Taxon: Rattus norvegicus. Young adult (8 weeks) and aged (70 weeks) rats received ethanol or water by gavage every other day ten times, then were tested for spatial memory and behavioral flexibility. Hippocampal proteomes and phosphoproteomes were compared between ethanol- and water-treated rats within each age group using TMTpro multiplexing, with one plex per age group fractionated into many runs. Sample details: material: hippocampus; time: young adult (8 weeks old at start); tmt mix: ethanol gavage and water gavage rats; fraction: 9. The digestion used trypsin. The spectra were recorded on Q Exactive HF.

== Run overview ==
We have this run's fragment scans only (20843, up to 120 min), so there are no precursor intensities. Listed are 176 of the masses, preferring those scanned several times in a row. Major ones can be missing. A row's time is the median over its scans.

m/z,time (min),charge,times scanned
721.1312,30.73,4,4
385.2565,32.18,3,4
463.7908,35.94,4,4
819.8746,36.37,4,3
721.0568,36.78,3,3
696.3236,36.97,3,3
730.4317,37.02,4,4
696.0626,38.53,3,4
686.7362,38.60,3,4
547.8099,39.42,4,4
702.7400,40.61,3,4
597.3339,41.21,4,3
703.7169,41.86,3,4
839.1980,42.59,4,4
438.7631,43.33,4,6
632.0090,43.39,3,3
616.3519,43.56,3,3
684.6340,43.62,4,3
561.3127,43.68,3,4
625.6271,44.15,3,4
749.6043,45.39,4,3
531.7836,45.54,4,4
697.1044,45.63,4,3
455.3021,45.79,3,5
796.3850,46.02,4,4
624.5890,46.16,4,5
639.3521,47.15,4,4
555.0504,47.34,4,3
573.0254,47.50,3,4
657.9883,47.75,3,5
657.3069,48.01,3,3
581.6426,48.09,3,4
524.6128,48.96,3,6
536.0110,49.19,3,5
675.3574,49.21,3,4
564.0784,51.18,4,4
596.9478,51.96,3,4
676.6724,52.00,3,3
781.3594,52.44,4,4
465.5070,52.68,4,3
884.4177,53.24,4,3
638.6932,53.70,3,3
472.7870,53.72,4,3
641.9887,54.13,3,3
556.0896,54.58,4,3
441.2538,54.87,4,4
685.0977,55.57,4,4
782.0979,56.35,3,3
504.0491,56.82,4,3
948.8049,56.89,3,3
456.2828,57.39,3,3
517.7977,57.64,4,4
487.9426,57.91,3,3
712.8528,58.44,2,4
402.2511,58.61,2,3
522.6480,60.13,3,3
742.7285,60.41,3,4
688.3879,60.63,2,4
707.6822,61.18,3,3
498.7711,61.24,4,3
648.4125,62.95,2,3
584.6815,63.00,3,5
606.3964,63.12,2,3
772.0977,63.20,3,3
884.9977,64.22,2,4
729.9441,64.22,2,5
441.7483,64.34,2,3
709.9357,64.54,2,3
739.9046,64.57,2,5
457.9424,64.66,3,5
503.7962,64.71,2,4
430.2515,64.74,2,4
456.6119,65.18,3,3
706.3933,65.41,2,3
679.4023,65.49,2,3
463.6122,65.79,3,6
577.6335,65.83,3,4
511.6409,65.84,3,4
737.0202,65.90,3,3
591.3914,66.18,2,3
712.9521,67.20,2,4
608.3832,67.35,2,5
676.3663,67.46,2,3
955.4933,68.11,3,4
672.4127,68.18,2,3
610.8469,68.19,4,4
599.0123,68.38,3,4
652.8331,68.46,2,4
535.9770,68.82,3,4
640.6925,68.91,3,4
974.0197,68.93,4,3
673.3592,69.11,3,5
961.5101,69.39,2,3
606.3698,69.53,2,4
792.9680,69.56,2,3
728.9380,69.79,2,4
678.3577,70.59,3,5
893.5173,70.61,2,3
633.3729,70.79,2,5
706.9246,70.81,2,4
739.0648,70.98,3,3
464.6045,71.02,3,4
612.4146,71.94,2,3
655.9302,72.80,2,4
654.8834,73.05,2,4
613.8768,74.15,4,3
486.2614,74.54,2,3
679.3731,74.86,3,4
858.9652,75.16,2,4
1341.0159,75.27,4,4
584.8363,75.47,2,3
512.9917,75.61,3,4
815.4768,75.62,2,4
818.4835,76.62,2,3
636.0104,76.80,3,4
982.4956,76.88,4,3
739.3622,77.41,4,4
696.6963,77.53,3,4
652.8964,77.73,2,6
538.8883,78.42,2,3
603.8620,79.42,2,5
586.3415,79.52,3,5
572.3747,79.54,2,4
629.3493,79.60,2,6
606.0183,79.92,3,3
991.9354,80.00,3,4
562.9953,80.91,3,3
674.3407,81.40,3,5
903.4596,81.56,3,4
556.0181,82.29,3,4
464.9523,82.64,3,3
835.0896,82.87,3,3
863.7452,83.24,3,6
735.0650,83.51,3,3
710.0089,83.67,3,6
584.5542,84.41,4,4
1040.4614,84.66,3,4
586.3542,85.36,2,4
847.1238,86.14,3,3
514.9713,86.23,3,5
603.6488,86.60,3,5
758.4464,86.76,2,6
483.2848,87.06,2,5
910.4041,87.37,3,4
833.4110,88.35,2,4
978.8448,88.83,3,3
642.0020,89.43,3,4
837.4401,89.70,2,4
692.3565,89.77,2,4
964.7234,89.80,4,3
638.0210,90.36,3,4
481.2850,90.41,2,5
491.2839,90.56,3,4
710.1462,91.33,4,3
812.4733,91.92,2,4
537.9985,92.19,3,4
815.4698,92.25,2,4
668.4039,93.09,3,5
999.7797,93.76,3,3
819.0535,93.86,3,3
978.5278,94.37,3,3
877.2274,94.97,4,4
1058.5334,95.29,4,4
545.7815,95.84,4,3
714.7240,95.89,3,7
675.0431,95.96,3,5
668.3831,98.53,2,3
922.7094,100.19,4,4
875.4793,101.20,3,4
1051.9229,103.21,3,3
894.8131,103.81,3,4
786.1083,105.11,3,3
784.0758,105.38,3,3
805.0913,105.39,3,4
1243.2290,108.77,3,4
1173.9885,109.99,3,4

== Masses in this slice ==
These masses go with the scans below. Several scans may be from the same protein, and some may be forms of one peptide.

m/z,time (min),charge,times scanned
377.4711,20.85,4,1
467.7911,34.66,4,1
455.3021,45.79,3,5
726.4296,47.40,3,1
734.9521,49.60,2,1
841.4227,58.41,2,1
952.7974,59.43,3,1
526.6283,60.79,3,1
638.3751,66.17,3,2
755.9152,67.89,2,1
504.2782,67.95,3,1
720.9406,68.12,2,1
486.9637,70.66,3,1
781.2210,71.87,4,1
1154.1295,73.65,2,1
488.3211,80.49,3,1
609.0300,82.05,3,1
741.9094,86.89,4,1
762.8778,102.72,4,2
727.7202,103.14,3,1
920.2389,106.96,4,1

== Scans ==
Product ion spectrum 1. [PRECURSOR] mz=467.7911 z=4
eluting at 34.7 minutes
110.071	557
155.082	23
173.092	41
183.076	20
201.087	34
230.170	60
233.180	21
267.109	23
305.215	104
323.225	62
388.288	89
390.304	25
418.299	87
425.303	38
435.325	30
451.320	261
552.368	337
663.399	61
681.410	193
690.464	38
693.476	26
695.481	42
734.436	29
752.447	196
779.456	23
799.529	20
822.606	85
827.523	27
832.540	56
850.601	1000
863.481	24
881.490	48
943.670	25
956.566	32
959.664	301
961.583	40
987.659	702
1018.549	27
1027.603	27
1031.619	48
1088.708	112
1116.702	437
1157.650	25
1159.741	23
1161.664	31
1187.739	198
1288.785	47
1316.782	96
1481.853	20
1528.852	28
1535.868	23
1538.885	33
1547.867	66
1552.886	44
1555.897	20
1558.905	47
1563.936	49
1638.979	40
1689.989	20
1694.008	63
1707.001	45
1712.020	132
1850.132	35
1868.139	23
Explained peaks: 451.32 y1+ | 552.37 y2+ | 681.41 y3+ | 752.45 y4+ | 881.49 y5+ | 1018.55 y6+ | 418.30 b1+ | 850.60 b2+ | 987.66 b3+ | 1116.70 b4+ | 1187.74 b5+ | 1316.78 b6+ | 663.40 y3-H2O+ | 734.44 y4-H2O+ | 863.48 y5-H2O+ | 390.30 a1+ | 822.61 a2+ | 959.66 a3+ | 1088.71 a4+ | 1159.74 a5+ | 1288.79 a6+ | 1868.14 precursor+ | 173.09 internal EA-CO | 183.08 internal EA-H2O | 201.09 internal EA | 267.11 internal HE | 110.07 imm. H | 305.22 tag ion
Sequence: [+304.2071]-LK[+304.2071]HEAETK[+304.2071] (near certain)

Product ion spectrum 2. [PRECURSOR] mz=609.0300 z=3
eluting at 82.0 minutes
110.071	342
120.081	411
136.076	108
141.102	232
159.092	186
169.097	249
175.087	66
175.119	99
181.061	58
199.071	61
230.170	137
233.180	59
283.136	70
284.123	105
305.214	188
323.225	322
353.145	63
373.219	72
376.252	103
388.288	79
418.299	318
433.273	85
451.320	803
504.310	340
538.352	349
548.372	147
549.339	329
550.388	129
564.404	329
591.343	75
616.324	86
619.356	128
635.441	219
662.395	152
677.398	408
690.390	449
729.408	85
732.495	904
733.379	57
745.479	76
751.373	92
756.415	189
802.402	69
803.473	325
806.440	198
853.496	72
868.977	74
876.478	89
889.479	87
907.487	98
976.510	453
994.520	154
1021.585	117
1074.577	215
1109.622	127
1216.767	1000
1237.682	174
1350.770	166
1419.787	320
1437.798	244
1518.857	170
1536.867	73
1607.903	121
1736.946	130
Explained peaks: 451.32 y1+ | 564.40 y2+ | 635.44 y3+ | 732.50 y4+ | 418.30 b1+ | 549.34 b2+ | 677.40 b3+ | 806.44 b4+ | 907.49 b5+ | 994.52 b6+ | 889.48 b5-H2O+ | 976.51 b6-H2O+ | 305.21 tag ion
Sequence: [+304.2071]-IMQETSVPALK[+304.2071] (near certain)
Probable co-eluting peptide: [+304.2071]-AQSC[+57.0215]PTFLC[+57.0215]ALPR [z=3] - 175.12 y1+ | 504.31 b2+ | 591.34 b3+ | 616.32 y5+ | 729.41 y6+ | 751.37 b4+ | 876.48 y7+ | 1074.58 y9+

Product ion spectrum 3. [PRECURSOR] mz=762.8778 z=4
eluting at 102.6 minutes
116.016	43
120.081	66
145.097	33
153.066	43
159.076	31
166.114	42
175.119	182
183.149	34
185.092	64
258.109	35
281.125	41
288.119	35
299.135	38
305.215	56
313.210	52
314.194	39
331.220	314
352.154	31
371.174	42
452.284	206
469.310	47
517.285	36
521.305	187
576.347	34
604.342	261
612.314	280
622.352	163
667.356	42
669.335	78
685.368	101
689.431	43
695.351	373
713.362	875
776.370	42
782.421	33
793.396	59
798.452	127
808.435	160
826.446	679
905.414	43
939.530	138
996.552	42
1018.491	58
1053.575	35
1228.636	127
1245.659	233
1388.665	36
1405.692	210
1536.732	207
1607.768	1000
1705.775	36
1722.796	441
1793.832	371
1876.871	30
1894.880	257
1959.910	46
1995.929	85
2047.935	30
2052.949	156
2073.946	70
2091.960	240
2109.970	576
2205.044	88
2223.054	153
Explained peaks: 175.12 y1+ | 331.22 y2+ | 166.11 y2++ | 517.29 y4+ | 793.40 y6+ | 1245.66 y10+ | 1405.69 y11+ | 1536.73 y12+ | 1607.77 y13+ | 1722.80 y14+ | 1793.83 y15+ | 1894.88 y16+ | 1995.93 y17+ | 2052.95 y18+ | 2109.97 y19+ | 2223.05 y20+ | 452.28 b1+ | 612.31 b2+ | 713.36 b3+ | 826.45 b4+ | 939.53 b5+ | 996.55 b6+ | 1053.58 b7+ | 313.21 y2-H2O+ | 314.19 y2-NH3+ | 776.37 y6-NH3+ | 905.41 y7-NH3+ | 1018.49 y8-NH3+ | 1228.64 y10-NH3+ | 1388.67 y11-NH3+ | 1705.78 y14-NH3+ | 1876.87 y16-H2O+ | 2091.96 y19-H2O+ | 2205.04 y20-H2O+ | 695.35 b3-H2O+ | 808.44 b4-H2O+ | 685.37 a3+ | 798.45 a4+ | 159.08 internal GT | 258.11 internal ADA | 288.12 internal TAD | 371.17 internal C[+57.0215]PI | 120.08 imm. F | 305.22 tag ion
Sequence: [+304.2071]-FC[+57.0215]TLLGGTTADAMC[+57.0215]PILEFEADRR (near certain)

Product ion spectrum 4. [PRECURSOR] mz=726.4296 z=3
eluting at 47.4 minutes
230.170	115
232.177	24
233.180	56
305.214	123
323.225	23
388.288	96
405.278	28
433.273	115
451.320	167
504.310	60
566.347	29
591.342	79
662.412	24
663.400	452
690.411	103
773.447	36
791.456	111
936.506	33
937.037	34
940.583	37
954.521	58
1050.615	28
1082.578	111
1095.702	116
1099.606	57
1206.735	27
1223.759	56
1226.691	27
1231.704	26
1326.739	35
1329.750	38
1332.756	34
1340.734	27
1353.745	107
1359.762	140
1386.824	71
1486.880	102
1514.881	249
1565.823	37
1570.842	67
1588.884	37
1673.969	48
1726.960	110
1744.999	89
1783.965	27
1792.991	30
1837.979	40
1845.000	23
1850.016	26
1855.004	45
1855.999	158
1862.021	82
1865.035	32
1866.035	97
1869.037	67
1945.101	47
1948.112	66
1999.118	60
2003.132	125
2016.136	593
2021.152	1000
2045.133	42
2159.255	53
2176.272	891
Explained peaks: 451.32 y1+ | 566.35 y2+ | 663.40 y3+ | 1095.70 y4+ | 1223.76 y5+ | 1386.82 y6+ | 1673.97 y9+ | 1745.00 y10+ | 433.27 b1+ | 504.31 b2+ | 591.34 b3+ | 690.41 b4+ | 791.46 b5+ | 954.52 b6+ | 1082.58 b7+ | 1514.88 b8+ | 1726.96 b10+ | 1206.74 y5-NH3+ | 773.45 b5-H2O+ | 936.51 b6-H2O+ | 405.28 a1+ | 662.41 a4+ | 1486.88 a8+ | 305.21 tag ion
Sequence: [+304.2071]-QASVTYQK[+304.2071]PDK[+304.2071] (near certain)

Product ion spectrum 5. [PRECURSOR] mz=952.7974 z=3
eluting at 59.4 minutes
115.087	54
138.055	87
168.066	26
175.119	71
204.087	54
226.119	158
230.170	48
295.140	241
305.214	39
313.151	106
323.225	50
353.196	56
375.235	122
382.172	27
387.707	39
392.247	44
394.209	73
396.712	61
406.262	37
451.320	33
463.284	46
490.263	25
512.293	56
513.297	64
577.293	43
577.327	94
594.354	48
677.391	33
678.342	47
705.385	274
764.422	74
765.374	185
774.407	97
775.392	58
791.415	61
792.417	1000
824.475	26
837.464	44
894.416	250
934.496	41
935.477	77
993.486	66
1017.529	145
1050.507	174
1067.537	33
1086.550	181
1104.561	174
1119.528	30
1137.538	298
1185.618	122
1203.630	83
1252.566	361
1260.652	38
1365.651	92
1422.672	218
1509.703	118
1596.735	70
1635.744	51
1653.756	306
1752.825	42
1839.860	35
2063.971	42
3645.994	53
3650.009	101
Explained peaks: 175.12 y1+ | 375.24 y3+ | 490.26 y4+ | 577.29 y5+ | 678.34 y6+ | 765.37 y7+ | 894.42 y8+ | 993.49 y9+ | 1050.51 y10+ | 1137.54 y11+ | 1252.57 y12+ | 1365.65 y13+ | 1422.67 y14+ | 1509.70 y15+ | 1596.74 y16+ | 1653.76 y17+ | 1752.83 y18+ | 1839.86 y19+ | 392.25 b1+ | 463.28 b2+ | 577.33 b3+ | 705.39 b4+ | 792.42 b5+ | 1017.53 b7+ | 1104.56 b8+ | 1203.63 b9+ | 1260.65 b10+ | 1119.53 y11-H2O+ | 1635.74 y17-H2O+ | 774.41 b5-H2O+ | 775.39 b5-NH3+ | 1086.55 b8-H2O+ | 1185.62 b9-H2O+ | 677.39 a4+ | 764.42 a5+ | 226.12 internal PQ | 295.14 internal QSP-H2O | 313.15 internal QSP | 305.21 tag ion
Sequence: [+304.2071]-SANQSPQSVGSSGIDSGVESTSDSLR (near certain)

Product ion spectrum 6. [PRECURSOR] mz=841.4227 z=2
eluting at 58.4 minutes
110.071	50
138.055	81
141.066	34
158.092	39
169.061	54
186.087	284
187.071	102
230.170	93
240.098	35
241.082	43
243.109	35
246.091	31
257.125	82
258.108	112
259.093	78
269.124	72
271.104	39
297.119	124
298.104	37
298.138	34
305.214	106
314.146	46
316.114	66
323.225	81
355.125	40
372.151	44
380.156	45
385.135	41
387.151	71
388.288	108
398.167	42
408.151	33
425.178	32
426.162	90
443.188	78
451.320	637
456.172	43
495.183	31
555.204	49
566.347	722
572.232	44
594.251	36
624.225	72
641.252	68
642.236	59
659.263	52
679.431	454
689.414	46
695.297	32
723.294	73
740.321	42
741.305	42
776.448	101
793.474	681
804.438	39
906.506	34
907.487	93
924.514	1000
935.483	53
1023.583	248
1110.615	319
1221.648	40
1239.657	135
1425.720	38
Explained peaks: 451.32 y1+ | 566.35 y2+ | 679.43 y3+ | 793.47 y4+ | 924.51 y5+ | 1023.58 y6+ | 1110.62 y7+ | 1239.66 y8+ | 1425.72 y10+ | 186.09 b2+ | 257.13 b3+ | 314.15 b4+ | 443.19 b5+ | 572.23 b6+ | 659.26 b7+ | 776.45 y4-NH3+ | 906.51 y5-H2O+ | 907.49 y5-NH3+ | 1221.65 y8-H2O+ | 169.06 b2-NH3+ | 240.10 b3-NH3+ | 297.12 b4-NH3+ | 425.18 b5-H2O+ | 426.16 b5-NH3+ | 555.20 b6-NH3+ | 641.25 b7-H2O+ | 642.24 b7-NH3+ | 740.32 b8-H2O+ | 741.31 b8-NH3+ | 158.09 a2+ | 187.07 internal GE | 241.08 internal EE-H2O | 243.11 internal NAG | 246.09 internal MN | 258.11 internal AGE | 259.09 internal EE | 298.10 internal GEE-H2O | 316.11 internal GEE | 372.15 internal NAGE | 387.15 internal AGEE | 305.21 tag ion
Sequence: ANAGEESVMNLDK[+304.2071] (near certain)

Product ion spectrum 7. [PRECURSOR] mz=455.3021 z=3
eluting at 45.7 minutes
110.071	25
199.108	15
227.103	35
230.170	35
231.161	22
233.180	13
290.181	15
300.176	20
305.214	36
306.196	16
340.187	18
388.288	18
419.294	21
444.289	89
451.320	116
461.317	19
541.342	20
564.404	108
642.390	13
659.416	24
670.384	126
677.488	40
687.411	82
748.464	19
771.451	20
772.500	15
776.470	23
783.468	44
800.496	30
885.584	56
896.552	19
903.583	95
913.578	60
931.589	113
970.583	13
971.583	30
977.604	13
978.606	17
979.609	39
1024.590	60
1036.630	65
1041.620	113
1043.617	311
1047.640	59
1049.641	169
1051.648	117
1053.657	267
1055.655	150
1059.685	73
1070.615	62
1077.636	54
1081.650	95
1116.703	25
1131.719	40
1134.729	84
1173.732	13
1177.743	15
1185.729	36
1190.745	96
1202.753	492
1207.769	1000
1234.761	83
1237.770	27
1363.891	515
Explained peaks: 451.32 y1+ | 564.40 y2+ | 931.59 y6+ | 800.50 b5+ | 913.58 b6+ | 783.47 b5-NH3+ | 896.55 b6-NH3+ | 772.50 a5+ | 885.58 a6+ | 1363.89 precursor+ | 305.21 tag ion
Sequence: K[+304.2071]PGNVLK[+304.2071] (long shot) or [+304.2071]-KPGNVLK[+304.2071] (long shot)

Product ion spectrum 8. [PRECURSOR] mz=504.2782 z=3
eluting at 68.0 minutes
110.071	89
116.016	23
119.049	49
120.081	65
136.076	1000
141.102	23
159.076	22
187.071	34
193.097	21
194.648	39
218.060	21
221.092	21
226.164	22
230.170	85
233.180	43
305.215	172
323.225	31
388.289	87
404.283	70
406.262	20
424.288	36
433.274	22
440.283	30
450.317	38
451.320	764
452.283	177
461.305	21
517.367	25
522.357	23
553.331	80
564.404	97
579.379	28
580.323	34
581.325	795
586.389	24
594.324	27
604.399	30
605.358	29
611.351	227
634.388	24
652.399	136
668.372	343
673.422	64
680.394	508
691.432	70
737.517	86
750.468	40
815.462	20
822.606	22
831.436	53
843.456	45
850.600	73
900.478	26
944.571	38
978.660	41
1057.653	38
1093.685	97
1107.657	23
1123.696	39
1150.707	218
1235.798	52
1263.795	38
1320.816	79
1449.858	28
Explained peaks: 451.32 y1+ | 226.16 y1++ | 611.35 y2+ | 668.37 y3+ | 831.44 y4+ | 452.28 b1+ | 581.33 b2+ | 680.39 b3+ | 843.46 b4+ | 900.48 b5+ | 594.32 y2-NH3+ | 424.29 a1+ | 553.33 a2+ | 652.40 a3+ | 815.46 a4+ | 193.10 internal YG-CO | 218.06 internal GC[+57.0215] | 221.09 internal YG | 120.08 imm. F | 136.08 imm. Y | 305.22 tag ion
Sequence: [+304.2071]-FEVYGC[+57.0215]K[+304.2071] (near certain)

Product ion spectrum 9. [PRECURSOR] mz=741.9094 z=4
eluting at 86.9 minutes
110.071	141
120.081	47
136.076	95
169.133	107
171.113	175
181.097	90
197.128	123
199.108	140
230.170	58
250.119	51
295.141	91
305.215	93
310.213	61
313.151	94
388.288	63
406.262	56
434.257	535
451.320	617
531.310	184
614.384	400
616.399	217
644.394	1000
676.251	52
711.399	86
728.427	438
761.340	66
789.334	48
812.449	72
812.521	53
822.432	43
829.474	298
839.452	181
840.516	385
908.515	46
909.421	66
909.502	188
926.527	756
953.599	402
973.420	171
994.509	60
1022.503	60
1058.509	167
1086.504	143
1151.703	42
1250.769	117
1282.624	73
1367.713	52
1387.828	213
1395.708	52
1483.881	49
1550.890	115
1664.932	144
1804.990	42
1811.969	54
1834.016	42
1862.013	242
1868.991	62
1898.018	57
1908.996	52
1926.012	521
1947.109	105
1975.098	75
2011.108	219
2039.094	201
Explained peaks: 451.32 y1+ | 614.38 y2+ | 728.43 y3+ | 829.47 y4+ | 926.53 y5+ | 434.26 b1+ | 531.31 b2+ | 644.39 b3+ | 840.52 b5+ | 953.60 b6+ | 1151.70 b8+ | 1250.77 b9+ | 1387.83 b10+ | 1550.89 b11+ | 1664.93 b12+ | 1811.97 b13+ | 1868.99 b14+ | 1926.01 b15+ | 2039.09 b16+ | 711.40 y3-NH3+ | 812.45 y4-NH3+ | 908.52 y5-H2O+ | 909.50 y5-NH3+ | 1804.99 b14-CH4SO+ | 1862.01 b15-CH4SO+ | 1909.00 b15-NH3+ | 1975.10 b16-CH4SO+ | 406.26 a1+ | 616.40 a3+ | 812.52 a5+ | 1898.02 a15+ | 2011.11 a16+ | 169.13 internal PV-CO | 171.11 internal GI | 181.10 internal PT-H2O | 197.13 internal PV | 199.11 internal PT | 295.14 internal PTN-H2O | 310.21 internal IPV | 313.15 internal PTN | 110.07 imm. H | 136.08 imm. Y | 305.22 tag ion
Sequence: [+304.2071]-EPIPVLPTVHYNM[+15.9949]GGIPTNYK[+304.2071] (near certain)

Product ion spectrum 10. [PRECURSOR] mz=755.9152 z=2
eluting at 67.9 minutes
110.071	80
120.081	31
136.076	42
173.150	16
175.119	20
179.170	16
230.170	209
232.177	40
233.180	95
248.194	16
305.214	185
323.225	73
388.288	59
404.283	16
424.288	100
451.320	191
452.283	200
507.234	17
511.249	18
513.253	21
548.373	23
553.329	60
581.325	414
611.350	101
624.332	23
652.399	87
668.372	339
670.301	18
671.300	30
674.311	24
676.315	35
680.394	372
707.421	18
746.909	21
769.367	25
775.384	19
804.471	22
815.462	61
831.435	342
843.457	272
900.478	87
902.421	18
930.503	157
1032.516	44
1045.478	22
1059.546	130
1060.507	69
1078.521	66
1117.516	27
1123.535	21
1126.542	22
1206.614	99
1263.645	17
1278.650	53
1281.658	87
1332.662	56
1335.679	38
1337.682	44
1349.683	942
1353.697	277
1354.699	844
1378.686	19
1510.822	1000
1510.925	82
The same neutral mass as scan 8, at another charge and at about the same time. The peaks in common include that scan's b2+, b3+, b4+, b5+, y1+, y2+, y3+ and y4+.
Explained peaks: 451.32 y1+ | 611.35 y2+ | 668.37 y3+ | 831.44 y4+ | 930.50 y5+ | 1059.55 y6+ | 452.28 b1+ | 581.33 b2+ | 680.39 b3+ | 843.46 b4+ | 900.48 b5+ | 1060.51 b6+ | 424.29 a1+ | 553.33 a2+ | 652.40 a3+ | 815.46 a4+ | 1032.52 a6+ | 746.91 precursor-H2O++ | 1510.82 precursor+ | 120.08 imm. F | 136.08 imm. Y | 305.21 tag ion
Sequence: [+304.2071]-FEVYGC[+57.0215]K[+304.2071] (near certain)

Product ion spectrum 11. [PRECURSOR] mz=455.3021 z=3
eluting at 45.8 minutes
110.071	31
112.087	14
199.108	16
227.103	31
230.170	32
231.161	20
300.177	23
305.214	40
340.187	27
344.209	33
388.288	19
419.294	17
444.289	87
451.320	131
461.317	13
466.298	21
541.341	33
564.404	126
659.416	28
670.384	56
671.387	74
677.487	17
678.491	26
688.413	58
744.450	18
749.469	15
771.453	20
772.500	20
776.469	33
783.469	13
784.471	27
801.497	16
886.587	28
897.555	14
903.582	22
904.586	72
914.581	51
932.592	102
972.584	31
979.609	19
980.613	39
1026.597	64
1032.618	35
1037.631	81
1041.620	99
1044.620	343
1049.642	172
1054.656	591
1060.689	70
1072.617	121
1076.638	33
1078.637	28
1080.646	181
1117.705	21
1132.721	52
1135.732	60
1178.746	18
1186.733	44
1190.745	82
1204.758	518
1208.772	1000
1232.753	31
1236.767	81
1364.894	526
Explained peaks: 451.32 y1+ | 564.40 y2+ | 466.30 y6++ | 914.58 y6-NH3+ | 783.47 b5-NH3+ | 305.21 tag ion
Sequence: K[+304.2071]PGNVLK[+304.2071] (toss-up) or [+304.2071]-KPGNVLK[+304.2071] (long shot)

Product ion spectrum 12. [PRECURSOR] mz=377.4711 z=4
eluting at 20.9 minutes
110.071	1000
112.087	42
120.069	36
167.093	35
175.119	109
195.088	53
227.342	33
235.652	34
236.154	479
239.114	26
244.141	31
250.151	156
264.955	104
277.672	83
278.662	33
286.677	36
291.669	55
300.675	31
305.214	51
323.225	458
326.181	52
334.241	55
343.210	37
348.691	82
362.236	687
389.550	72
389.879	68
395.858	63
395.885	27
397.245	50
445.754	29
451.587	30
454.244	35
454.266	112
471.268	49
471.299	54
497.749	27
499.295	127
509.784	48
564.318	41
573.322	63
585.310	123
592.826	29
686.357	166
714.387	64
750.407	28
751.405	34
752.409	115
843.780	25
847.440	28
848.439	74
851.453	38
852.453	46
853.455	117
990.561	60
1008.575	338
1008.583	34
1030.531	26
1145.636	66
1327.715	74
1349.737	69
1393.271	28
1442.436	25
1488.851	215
Explained peaks: 454.27 y5++ | 1008.58 y6+ | 1145.64 y7+ | 573.32 y7++ | 362.24 b1+ | 499.30 b2+ | 250.15 b2++ | 300.68 b3++ | 445.75 y5-NH3++ | 990.56 y6-H2O+ | 564.32 y7-H2O++ | 291.67 b3-H2O++ | 334.24 a1+ | 471.30 a2+ | 239.11 internal HT | 110.07 imm. H | 112.09 imm. R-NH3 | 305.21 tag ion
Sequence: [+304.2071]-GHTGRDQK[+304.2071] (likely)

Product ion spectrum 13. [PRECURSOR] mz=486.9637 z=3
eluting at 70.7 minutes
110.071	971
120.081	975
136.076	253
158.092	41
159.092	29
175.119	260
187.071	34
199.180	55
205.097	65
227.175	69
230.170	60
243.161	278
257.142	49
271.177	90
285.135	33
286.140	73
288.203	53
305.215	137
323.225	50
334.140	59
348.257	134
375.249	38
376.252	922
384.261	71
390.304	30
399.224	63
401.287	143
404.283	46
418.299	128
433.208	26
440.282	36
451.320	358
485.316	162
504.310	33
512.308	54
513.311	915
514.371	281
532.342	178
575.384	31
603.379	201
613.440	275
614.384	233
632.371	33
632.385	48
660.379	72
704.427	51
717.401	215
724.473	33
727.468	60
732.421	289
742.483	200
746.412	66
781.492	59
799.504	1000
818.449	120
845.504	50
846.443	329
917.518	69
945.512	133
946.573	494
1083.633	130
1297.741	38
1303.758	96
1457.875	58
Explained peaks: 175.12 y1+ | 288.20 y2+ | 401.29 y3+ | 514.37 y4+ | 613.44 y5+ | 742.48 y6+ | 799.50 y7+ | 946.57 y8+ | 1083.63 y9+ | 376.25 b1+ | 513.31 b2+ | 660.38 b3+ | 717.40 b4+ | 846.44 b5+ | 945.51 b6+ | 158.09 y1-NH3+ | 271.18 y2-NH3+ | 384.26 y3-NH3+ | 724.47 y6-H2O+ | 781.49 y7-H2O+ | 348.26 a1+ | 485.32 a2+ | 632.39 a3+ | 818.45 a5+ | 917.52 a6+ | 187.07 internal GE | 199.18 internal IL-CO | 205.10 internal FG | 227.18 internal IL | 257.14 internal HF-CO | 285.14 internal HF | 286.14 internal GEV | 334.14 internal FGE | 399.22 internal GEVI | 433.21 internal FGEV | 110.07 imm. H | 120.08 imm. F | 305.22 tag ion
Sequence: [+304.2071]-AHFGEVILIR (near certain)

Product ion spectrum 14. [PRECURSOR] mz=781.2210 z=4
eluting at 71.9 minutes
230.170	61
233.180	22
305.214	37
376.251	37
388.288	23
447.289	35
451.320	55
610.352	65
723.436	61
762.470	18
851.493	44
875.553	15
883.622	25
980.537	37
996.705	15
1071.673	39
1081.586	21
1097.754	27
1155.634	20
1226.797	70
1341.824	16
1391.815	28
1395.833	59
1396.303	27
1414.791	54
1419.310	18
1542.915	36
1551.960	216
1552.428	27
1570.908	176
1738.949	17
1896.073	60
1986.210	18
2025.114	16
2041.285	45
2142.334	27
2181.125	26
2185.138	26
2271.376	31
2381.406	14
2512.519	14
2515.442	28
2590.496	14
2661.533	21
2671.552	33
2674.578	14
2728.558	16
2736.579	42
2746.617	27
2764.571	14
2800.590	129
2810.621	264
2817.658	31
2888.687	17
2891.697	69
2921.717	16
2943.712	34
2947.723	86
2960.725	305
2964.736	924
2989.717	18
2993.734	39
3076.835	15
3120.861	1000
Explained peaks: 451.32 y1+ | 883.62 y2+ | 996.71 y3+ | 1097.75 y4+ | 1226.80 y5+ | 1341.82 y6+ | 1551.96 y8+ | 2041.29 y10+ | 2142.33 y11+ | 1071.67 y11++ | 2271.38 y12+ | 2512.52 y14+ | 2746.62 y16+ | 376.25 b1+ | 447.29 b2+ | 610.35 b3+ | 723.44 b4+ | 851.49 b5+ | 980.54 b6+ | 1081.59 b7+ | 1570.91 b9+ | 1896.07 b12+ | 2025.11 b13+ | 2671.55 b16+ | 2381.41 y13-H2O+ | 1542.92 a9+ | 305.21 tag ion
Sequence: [+304.2071]-AAYLQETGK[+304.2071]PLDETLK[+304.2071]K[+304.2071] (near certain)

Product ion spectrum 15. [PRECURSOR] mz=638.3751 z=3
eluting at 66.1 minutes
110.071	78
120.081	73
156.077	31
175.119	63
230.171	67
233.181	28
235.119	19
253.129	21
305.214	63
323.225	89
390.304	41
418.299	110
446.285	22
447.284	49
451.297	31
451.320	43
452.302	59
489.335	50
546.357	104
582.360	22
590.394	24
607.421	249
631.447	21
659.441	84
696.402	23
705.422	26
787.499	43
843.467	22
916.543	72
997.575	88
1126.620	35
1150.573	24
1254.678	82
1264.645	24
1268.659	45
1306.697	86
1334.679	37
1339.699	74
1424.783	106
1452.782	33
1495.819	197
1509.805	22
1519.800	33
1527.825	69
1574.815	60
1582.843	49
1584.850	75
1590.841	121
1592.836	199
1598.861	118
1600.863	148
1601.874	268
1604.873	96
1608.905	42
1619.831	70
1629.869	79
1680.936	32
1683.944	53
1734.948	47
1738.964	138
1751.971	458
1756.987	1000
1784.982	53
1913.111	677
Explained peaks: 175.12 y1+ | 607.42 y2+ | 997.58 y5+ | 1126.62 y6+ | 1254.68 y7+ | 1424.78 y9+ | 1495.82 y10+ | 418.30 b1+ | 489.34 b2+ | 546.36 b3+ | 659.44 b4+ | 787.50 b5+ | 916.54 b6+ | 1306.70 b9+ | 590.39 y2-NH3+ | 705.42 y3-NH3+ | 390.30 a1+ | 631.45 a4+ | 1913.11 precursor+ | 120.08 imm. F | 305.21 tag ion
Sequence: [+304.2071]-LAGIQEFQDK[+304.2071]R (near certain)

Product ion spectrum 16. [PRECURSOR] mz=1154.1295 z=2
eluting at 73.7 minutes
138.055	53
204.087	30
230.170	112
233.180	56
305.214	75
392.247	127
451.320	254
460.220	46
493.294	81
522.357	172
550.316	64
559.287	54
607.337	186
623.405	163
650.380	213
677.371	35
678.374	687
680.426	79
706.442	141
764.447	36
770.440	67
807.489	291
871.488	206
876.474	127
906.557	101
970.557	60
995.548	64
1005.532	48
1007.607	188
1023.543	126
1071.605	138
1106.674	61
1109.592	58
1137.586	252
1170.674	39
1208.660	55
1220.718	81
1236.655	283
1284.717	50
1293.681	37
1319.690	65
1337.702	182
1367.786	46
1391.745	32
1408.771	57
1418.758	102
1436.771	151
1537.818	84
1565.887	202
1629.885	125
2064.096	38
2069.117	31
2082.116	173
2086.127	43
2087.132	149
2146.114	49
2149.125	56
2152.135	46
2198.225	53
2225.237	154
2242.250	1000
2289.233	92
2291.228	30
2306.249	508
Explained peaks: 451.32 y1+ | 522.36 y2+ | 623.41 y3+ | 770.44 y4+ | 871.49 y5+ | 970.56 y6+ | 1071.61 y7+ | 1170.67 y8+ | 1284.72 y9+ | 1629.89 y12+ | 392.25 b1+ | 493.29 b2+ | 550.32 b3+ | 607.34 b4+ | 678.37 b5+ | 876.47 b7+ | 1023.54 b8+ | 1137.59 b9+ | 1236.66 b10+ | 1337.70 b11+ | 1436.77 b12+ | 1537.82 b13+ | 706.44 y4-CH4SO+ | 807.49 y5-CH4SO+ | 906.56 y6-CH4SO+ | 1007.61 y7-CH4SO+ | 1106.67 y8-CH4SO+ | 1220.72 y9-CH4SO+ | 1367.79 y10-CH4SO+ | 1565.89 y12-CH4SO+ | 1005.53 b8-H2O+ | 1319.69 b11-H2O+ | 1418.76 b12-H2O+ | 650.38 a5+ | 995.55 a8+ | 1109.59 a9+ | 1208.66 a10+ | 1408.77 a12+ | 460.22 internal PTFN | 559.29 internal PTFNV | 305.21 tag ion
Sequence: [+304.2071]-STGGAPTFNVTVTM[+15.9949]TAK[+304.2071] (near certain)

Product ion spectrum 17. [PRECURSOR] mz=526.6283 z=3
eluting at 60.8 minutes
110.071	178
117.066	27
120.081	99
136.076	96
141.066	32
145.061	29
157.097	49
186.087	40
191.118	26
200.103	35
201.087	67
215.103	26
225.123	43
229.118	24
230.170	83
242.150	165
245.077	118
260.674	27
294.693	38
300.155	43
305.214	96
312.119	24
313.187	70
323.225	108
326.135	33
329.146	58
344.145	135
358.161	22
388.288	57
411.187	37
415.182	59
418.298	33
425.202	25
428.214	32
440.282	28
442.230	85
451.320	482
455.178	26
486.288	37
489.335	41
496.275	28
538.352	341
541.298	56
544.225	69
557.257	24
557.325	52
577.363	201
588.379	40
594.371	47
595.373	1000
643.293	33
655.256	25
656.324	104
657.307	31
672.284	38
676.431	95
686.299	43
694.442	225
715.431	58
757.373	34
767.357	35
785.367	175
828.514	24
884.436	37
Explained peaks: 451.32 y1+ | 538.35 y2+ | 595.37 y3+ | 694.44 y4+ | 242.15 b2+ | 313.19 b3+ | 442.23 b4+ | 541.30 b5+ | 656.32 b6+ | 785.37 b7+ | 884.44 b8+ | 260.67 y2-H2O++ | 577.36 y3-H2O+ | 676.43 y4-H2O+ | 225.12 b2-NH3+ | 425.20 b4-NH3+ | 767.36 b7-H2O+ | 757.37 a7+ | 117.07 internal GS-CO | 145.06 internal GS | 157.10 internal VG | 200.10 internal QA | 201.09 internal AE | 215.10 internal VD | 229.12 internal EV | 245.08 internal DE | 300.16 internal AEV | 326.14 internal EVD-H2O | 329.15 internal QAE | 344.15 internal EVD | 415.18 internal AEVD | 428.21 internal QAEV | 305.21 tag ion
Sequence: LQAEVDEVVGSK[+304.2071] (near certain)

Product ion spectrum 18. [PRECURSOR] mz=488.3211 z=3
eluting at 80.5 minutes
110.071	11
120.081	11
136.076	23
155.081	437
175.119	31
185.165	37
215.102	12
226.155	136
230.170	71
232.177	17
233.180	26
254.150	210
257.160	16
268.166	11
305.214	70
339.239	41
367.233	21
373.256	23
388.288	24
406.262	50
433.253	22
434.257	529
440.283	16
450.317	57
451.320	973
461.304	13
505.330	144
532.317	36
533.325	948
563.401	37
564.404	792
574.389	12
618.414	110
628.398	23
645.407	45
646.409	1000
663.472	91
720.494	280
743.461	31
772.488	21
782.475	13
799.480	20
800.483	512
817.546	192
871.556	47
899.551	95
Explained peaks: 451.32 y1+ | 564.40 y2+ | 663.47 y3+ | 720.49 y4+ | 817.55 y5+ | 434.26 b1+ | 533.33 b2+ | 646.41 b3+ | 743.46 b4+ | 800.48 b5+ | 899.55 b6+ | 628.40 b3-H2O+ | 782.48 b5-H2O+ | 406.26 a1+ | 505.33 a2+ | 618.41 a3+ | 772.49 a5+ | 871.56 a6+ | 155.08 internal PG | 254.15 internal PGV | 268.17 internal LPG | 367.23 internal VLPG | 305.21 tag ion
Sequence: [+304.2071]-EVLPGVIK[+304.2071] (near certain)

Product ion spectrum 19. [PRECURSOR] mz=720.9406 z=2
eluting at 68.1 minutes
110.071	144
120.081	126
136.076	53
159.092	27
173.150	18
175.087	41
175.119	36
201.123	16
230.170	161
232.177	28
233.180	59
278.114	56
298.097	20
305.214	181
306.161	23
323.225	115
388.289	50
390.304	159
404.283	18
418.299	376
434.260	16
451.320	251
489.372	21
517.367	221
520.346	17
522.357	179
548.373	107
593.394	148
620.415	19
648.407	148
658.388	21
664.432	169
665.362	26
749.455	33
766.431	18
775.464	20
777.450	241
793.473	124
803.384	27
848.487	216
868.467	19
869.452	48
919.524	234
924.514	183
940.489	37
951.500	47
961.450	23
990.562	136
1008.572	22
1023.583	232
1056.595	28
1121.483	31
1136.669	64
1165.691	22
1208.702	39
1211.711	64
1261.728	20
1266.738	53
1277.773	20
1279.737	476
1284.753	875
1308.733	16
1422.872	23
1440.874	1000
Explained peaks: 451.32 y1+ | 522.36 y2+ | 593.39 y3+ | 664.43 y4+ | 793.47 y5+ | 924.51 y6+ | 1023.58 y7+ | 418.30 b1+ | 517.37 b2+ | 648.41 b3+ | 777.45 b4+ | 848.49 b5+ | 919.52 b6+ | 990.56 b7+ | 775.46 y5-H2O+ | 390.30 a1+ | 489.37 a2+ | 620.42 a3+ | 749.46 a4+ | 1440.87 precursor+ | 305.21 tag ion
Sequence: [+304.2071]-IVMEAAAK[+304.2071] (near certain)

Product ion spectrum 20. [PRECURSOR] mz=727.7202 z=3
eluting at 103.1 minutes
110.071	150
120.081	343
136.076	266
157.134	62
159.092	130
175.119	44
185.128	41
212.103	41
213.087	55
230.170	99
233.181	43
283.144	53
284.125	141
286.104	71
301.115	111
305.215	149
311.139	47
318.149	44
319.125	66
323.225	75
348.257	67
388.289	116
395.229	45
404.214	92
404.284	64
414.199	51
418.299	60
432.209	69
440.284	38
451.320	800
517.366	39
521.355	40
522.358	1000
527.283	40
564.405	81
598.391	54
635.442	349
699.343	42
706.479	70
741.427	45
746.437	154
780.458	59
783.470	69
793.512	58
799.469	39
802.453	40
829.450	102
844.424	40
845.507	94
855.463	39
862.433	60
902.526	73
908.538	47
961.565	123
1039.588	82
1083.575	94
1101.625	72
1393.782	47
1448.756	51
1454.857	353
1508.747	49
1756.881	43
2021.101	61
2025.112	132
Explained peaks: 451.32 y1+ | 522.36 y2+ | 635.44 y3+ | 706.48 y4+ | 793.51 y5+ | 908.54 y6+ | 319.13 b4+ | 432.21 b5+ | 862.43 b9+ | 301.12 b4-H2O+ | 414.20 b5-H2O+ | 527.28 b6-H2O+ | 844.42 b9-H2O+ | 404.21 a5+ | 157.13 internal AI-CO | 185.13 internal AI | 283.14 internal FY-CO | 311.14 internal FY | 318.15 internal SMV | 120.08 imm. F | 136.08 imm. Y | 305.22 tag ion
Sequence: SSSGILSMVFYTDSAIAK[+304.2071] (near certain)

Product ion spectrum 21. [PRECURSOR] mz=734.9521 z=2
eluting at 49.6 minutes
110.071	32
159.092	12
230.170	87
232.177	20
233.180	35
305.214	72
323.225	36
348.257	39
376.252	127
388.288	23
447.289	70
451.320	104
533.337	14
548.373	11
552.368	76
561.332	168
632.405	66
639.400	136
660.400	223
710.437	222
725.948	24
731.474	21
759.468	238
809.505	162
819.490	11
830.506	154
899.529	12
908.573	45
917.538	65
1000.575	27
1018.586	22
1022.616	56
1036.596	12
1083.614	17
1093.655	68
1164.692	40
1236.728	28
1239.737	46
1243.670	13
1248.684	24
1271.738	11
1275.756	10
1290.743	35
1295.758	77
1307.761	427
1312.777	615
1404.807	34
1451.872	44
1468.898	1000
Explained peaks: 451.32 y1+ | 552.37 y2+ | 639.40 y3+ | 710.44 y4+ | 809.51 y5+ | 908.57 y6+ | 1022.62 y7+ | 1093.66 y8+ | 376.25 b1+ | 447.29 b2+ | 561.33 b3+ | 660.40 b4+ | 759.47 b5+ | 830.51 b6+ | 917.54 b7+ | 1018.59 b8+ | 899.53 b7-H2O+ | 1000.58 b8-H2O+ | 348.26 a1+ | 533.34 a3+ | 632.41 a4+ | 731.47 a5+ | 725.95 precursor-H2O++ | 1468.90 precursor+ | 305.21 tag ion
Sequence: [+304.2071]-AANVVASTK[+304.2071] (near certain)

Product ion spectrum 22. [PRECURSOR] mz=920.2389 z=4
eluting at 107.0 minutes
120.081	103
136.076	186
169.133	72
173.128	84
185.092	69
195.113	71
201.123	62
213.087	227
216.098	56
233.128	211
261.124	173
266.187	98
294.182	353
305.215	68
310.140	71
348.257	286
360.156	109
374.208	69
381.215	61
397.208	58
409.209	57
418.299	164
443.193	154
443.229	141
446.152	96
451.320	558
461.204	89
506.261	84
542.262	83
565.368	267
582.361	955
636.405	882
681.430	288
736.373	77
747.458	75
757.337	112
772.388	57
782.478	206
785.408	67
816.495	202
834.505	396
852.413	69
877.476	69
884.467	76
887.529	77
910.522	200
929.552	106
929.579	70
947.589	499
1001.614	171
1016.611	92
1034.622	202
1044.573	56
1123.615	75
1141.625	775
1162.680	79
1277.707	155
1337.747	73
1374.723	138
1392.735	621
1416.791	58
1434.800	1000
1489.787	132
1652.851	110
Explained peaks: 451.32 y1+ | 582.36 y2+ | 681.43 y3+ | 782.48 y4+ | 929.55 y5+ | 1044.57 y6+ | 1141.63 y7+ | 1337.75 y9+ | 1434.80 y10+ | 418.30 b1+ | 565.37 b2+ | 636.41 b3+ | 834.51 b5+ | 947.59 b6+ | 1034.62 b7+ | 1162.68 b8+ | 1277.71 b9+ | 1392.74 b10+ | 1489.79 b11+ | 1652.85 b12+ | 1123.62 y7-H2O+ | 1416.79 y10-H2O+ | 816.50 b5-H2O+ | 929.58 b6-H2O+ | 1016.61 b7-H2O+ | 1374.72 b10-H2O+ | 173.13 internal LS-CO | 185.09 internal DP-CO | 195.11 internal PP | 201.12 internal LS | 213.09 internal DP | 216.10 internal SQ | 233.13 internal PY-CO | 261.12 internal PY | 294.18 internal PPV | 310.14 internal DPP | 360.16 internal PDF | 374.21 internal PYL | 409.21 internal DPPV | 446.15 internal SQDD | 461.20 internal PDFT | 506.26 internal PPVPD | 120.08 imm. F | 136.08 imm. Y | 305.22 tag ion
Sequence: [+304.2071]-LFAPTLSQDDPYLSIYDPPVPDFTVMK[+304.2071] (near certain)

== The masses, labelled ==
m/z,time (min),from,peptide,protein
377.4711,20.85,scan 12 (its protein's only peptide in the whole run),[+304.2071]-GHTGRDQK[+304.2071] (uncertain),"Brd4, if the peptide is right (rests on one peptide)"
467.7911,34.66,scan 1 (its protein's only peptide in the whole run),[+304.2071]-LK[+304.2071]HEAETK[+304.2071],Washc4 (rests on one peptide)
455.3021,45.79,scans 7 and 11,K[+304.2071]PGNVLK[+304.2071] (only a guess),"Nrp1, if the peptide is right"
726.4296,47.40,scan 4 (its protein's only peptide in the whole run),[+304.2071]-QASVTYQK[+304.2071]PDK[+304.2071],Sdc3 (rests on one peptide)
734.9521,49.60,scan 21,[+304.2071]-AANVVASTK[+304.2071],Hip1r
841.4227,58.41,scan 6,ANAGEESVMNLDK[+304.2071],Sdha
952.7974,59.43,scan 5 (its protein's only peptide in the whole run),[+304.2071]-SANQSPQSVGSSGIDSGVESTSDSLR,Lpin1 (rests on one peptide)
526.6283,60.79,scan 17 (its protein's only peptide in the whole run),LQAEVDEVVGSK[+304.2071],Cyp46a1 (rests on one peptide)
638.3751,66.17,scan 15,[+304.2071]-LAGIQEFQDK[+304.2071]R,Synj1
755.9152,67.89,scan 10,[+304.2071]-FEVYGC[+57.0215]K[+304.2071],Nrp1
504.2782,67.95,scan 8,[+304.2071]-FEVYGC[+57.0215]K[+304.2071],Nrp1
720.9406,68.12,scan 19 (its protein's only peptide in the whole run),[+304.2071]-IVMEAAAK[+304.2071],Aldh3a2 (rests on one peptide)
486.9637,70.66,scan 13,[+304.2071]-AHFGEVILIR,Synj1
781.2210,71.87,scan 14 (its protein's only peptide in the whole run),[+304.2071]-AAYLQETGK[+304.2071]PLDETLK[+304.2071]K[+304.2071],Anxa1 (rests on one peptide)
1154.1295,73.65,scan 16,[+304.2071]-STGGAPTFNVTVTM[+15.9949]TAK[+304.2071],Pfn1
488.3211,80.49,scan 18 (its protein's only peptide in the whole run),[+304.2071]-EVLPGVIK[+304.2071],Galnt16 (rests on one peptide)
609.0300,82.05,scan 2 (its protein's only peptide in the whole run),[+304.2071]-IMQETSVPALK[+304.2071],Nufip2 (rests on one peptide)
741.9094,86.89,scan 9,[+304.2071]-EPIPVLPTVHYNM[+15.9949]GGIPTNYK[+304.2071],Sdha
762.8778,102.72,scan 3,[+304.2071]-FC[+57.0215]TLLGGTTADAMC[+57.0215]PILEFEADRR,Atp6v0d1
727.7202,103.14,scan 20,SSSGILSMVFYTDSAIAK[+304.2071],Nrp1
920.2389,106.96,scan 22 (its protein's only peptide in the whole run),[+304.2071]-LFAPTLSQDDPYLSIYDPPVPDFTVMK[+304.2071],Mpi (rests on one peptide)

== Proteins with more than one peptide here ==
- Scans 6 and 9: 2 peptides of Succinate dehydrogenase [ubiquinone] flavoprotein subunit, mitochondrial (Sdha, Q920L2). These scans cover residues 390-410 and 478-490 of its 656 residues.
- Scans 8, 10 and 20: 2 peptides of Neuropilin-1 (Nrp1, Q9QWJ9). These scans cover residues 238-255 and 419-425 of its 922 residues. Scans 7 and 11 may belong here too.
- Scans 13 and 15: 2 peptides of Synaptojanin-1 (Synj1, Q62910). These scans cover residues 568-578 and 923-932 of its 1574 residues.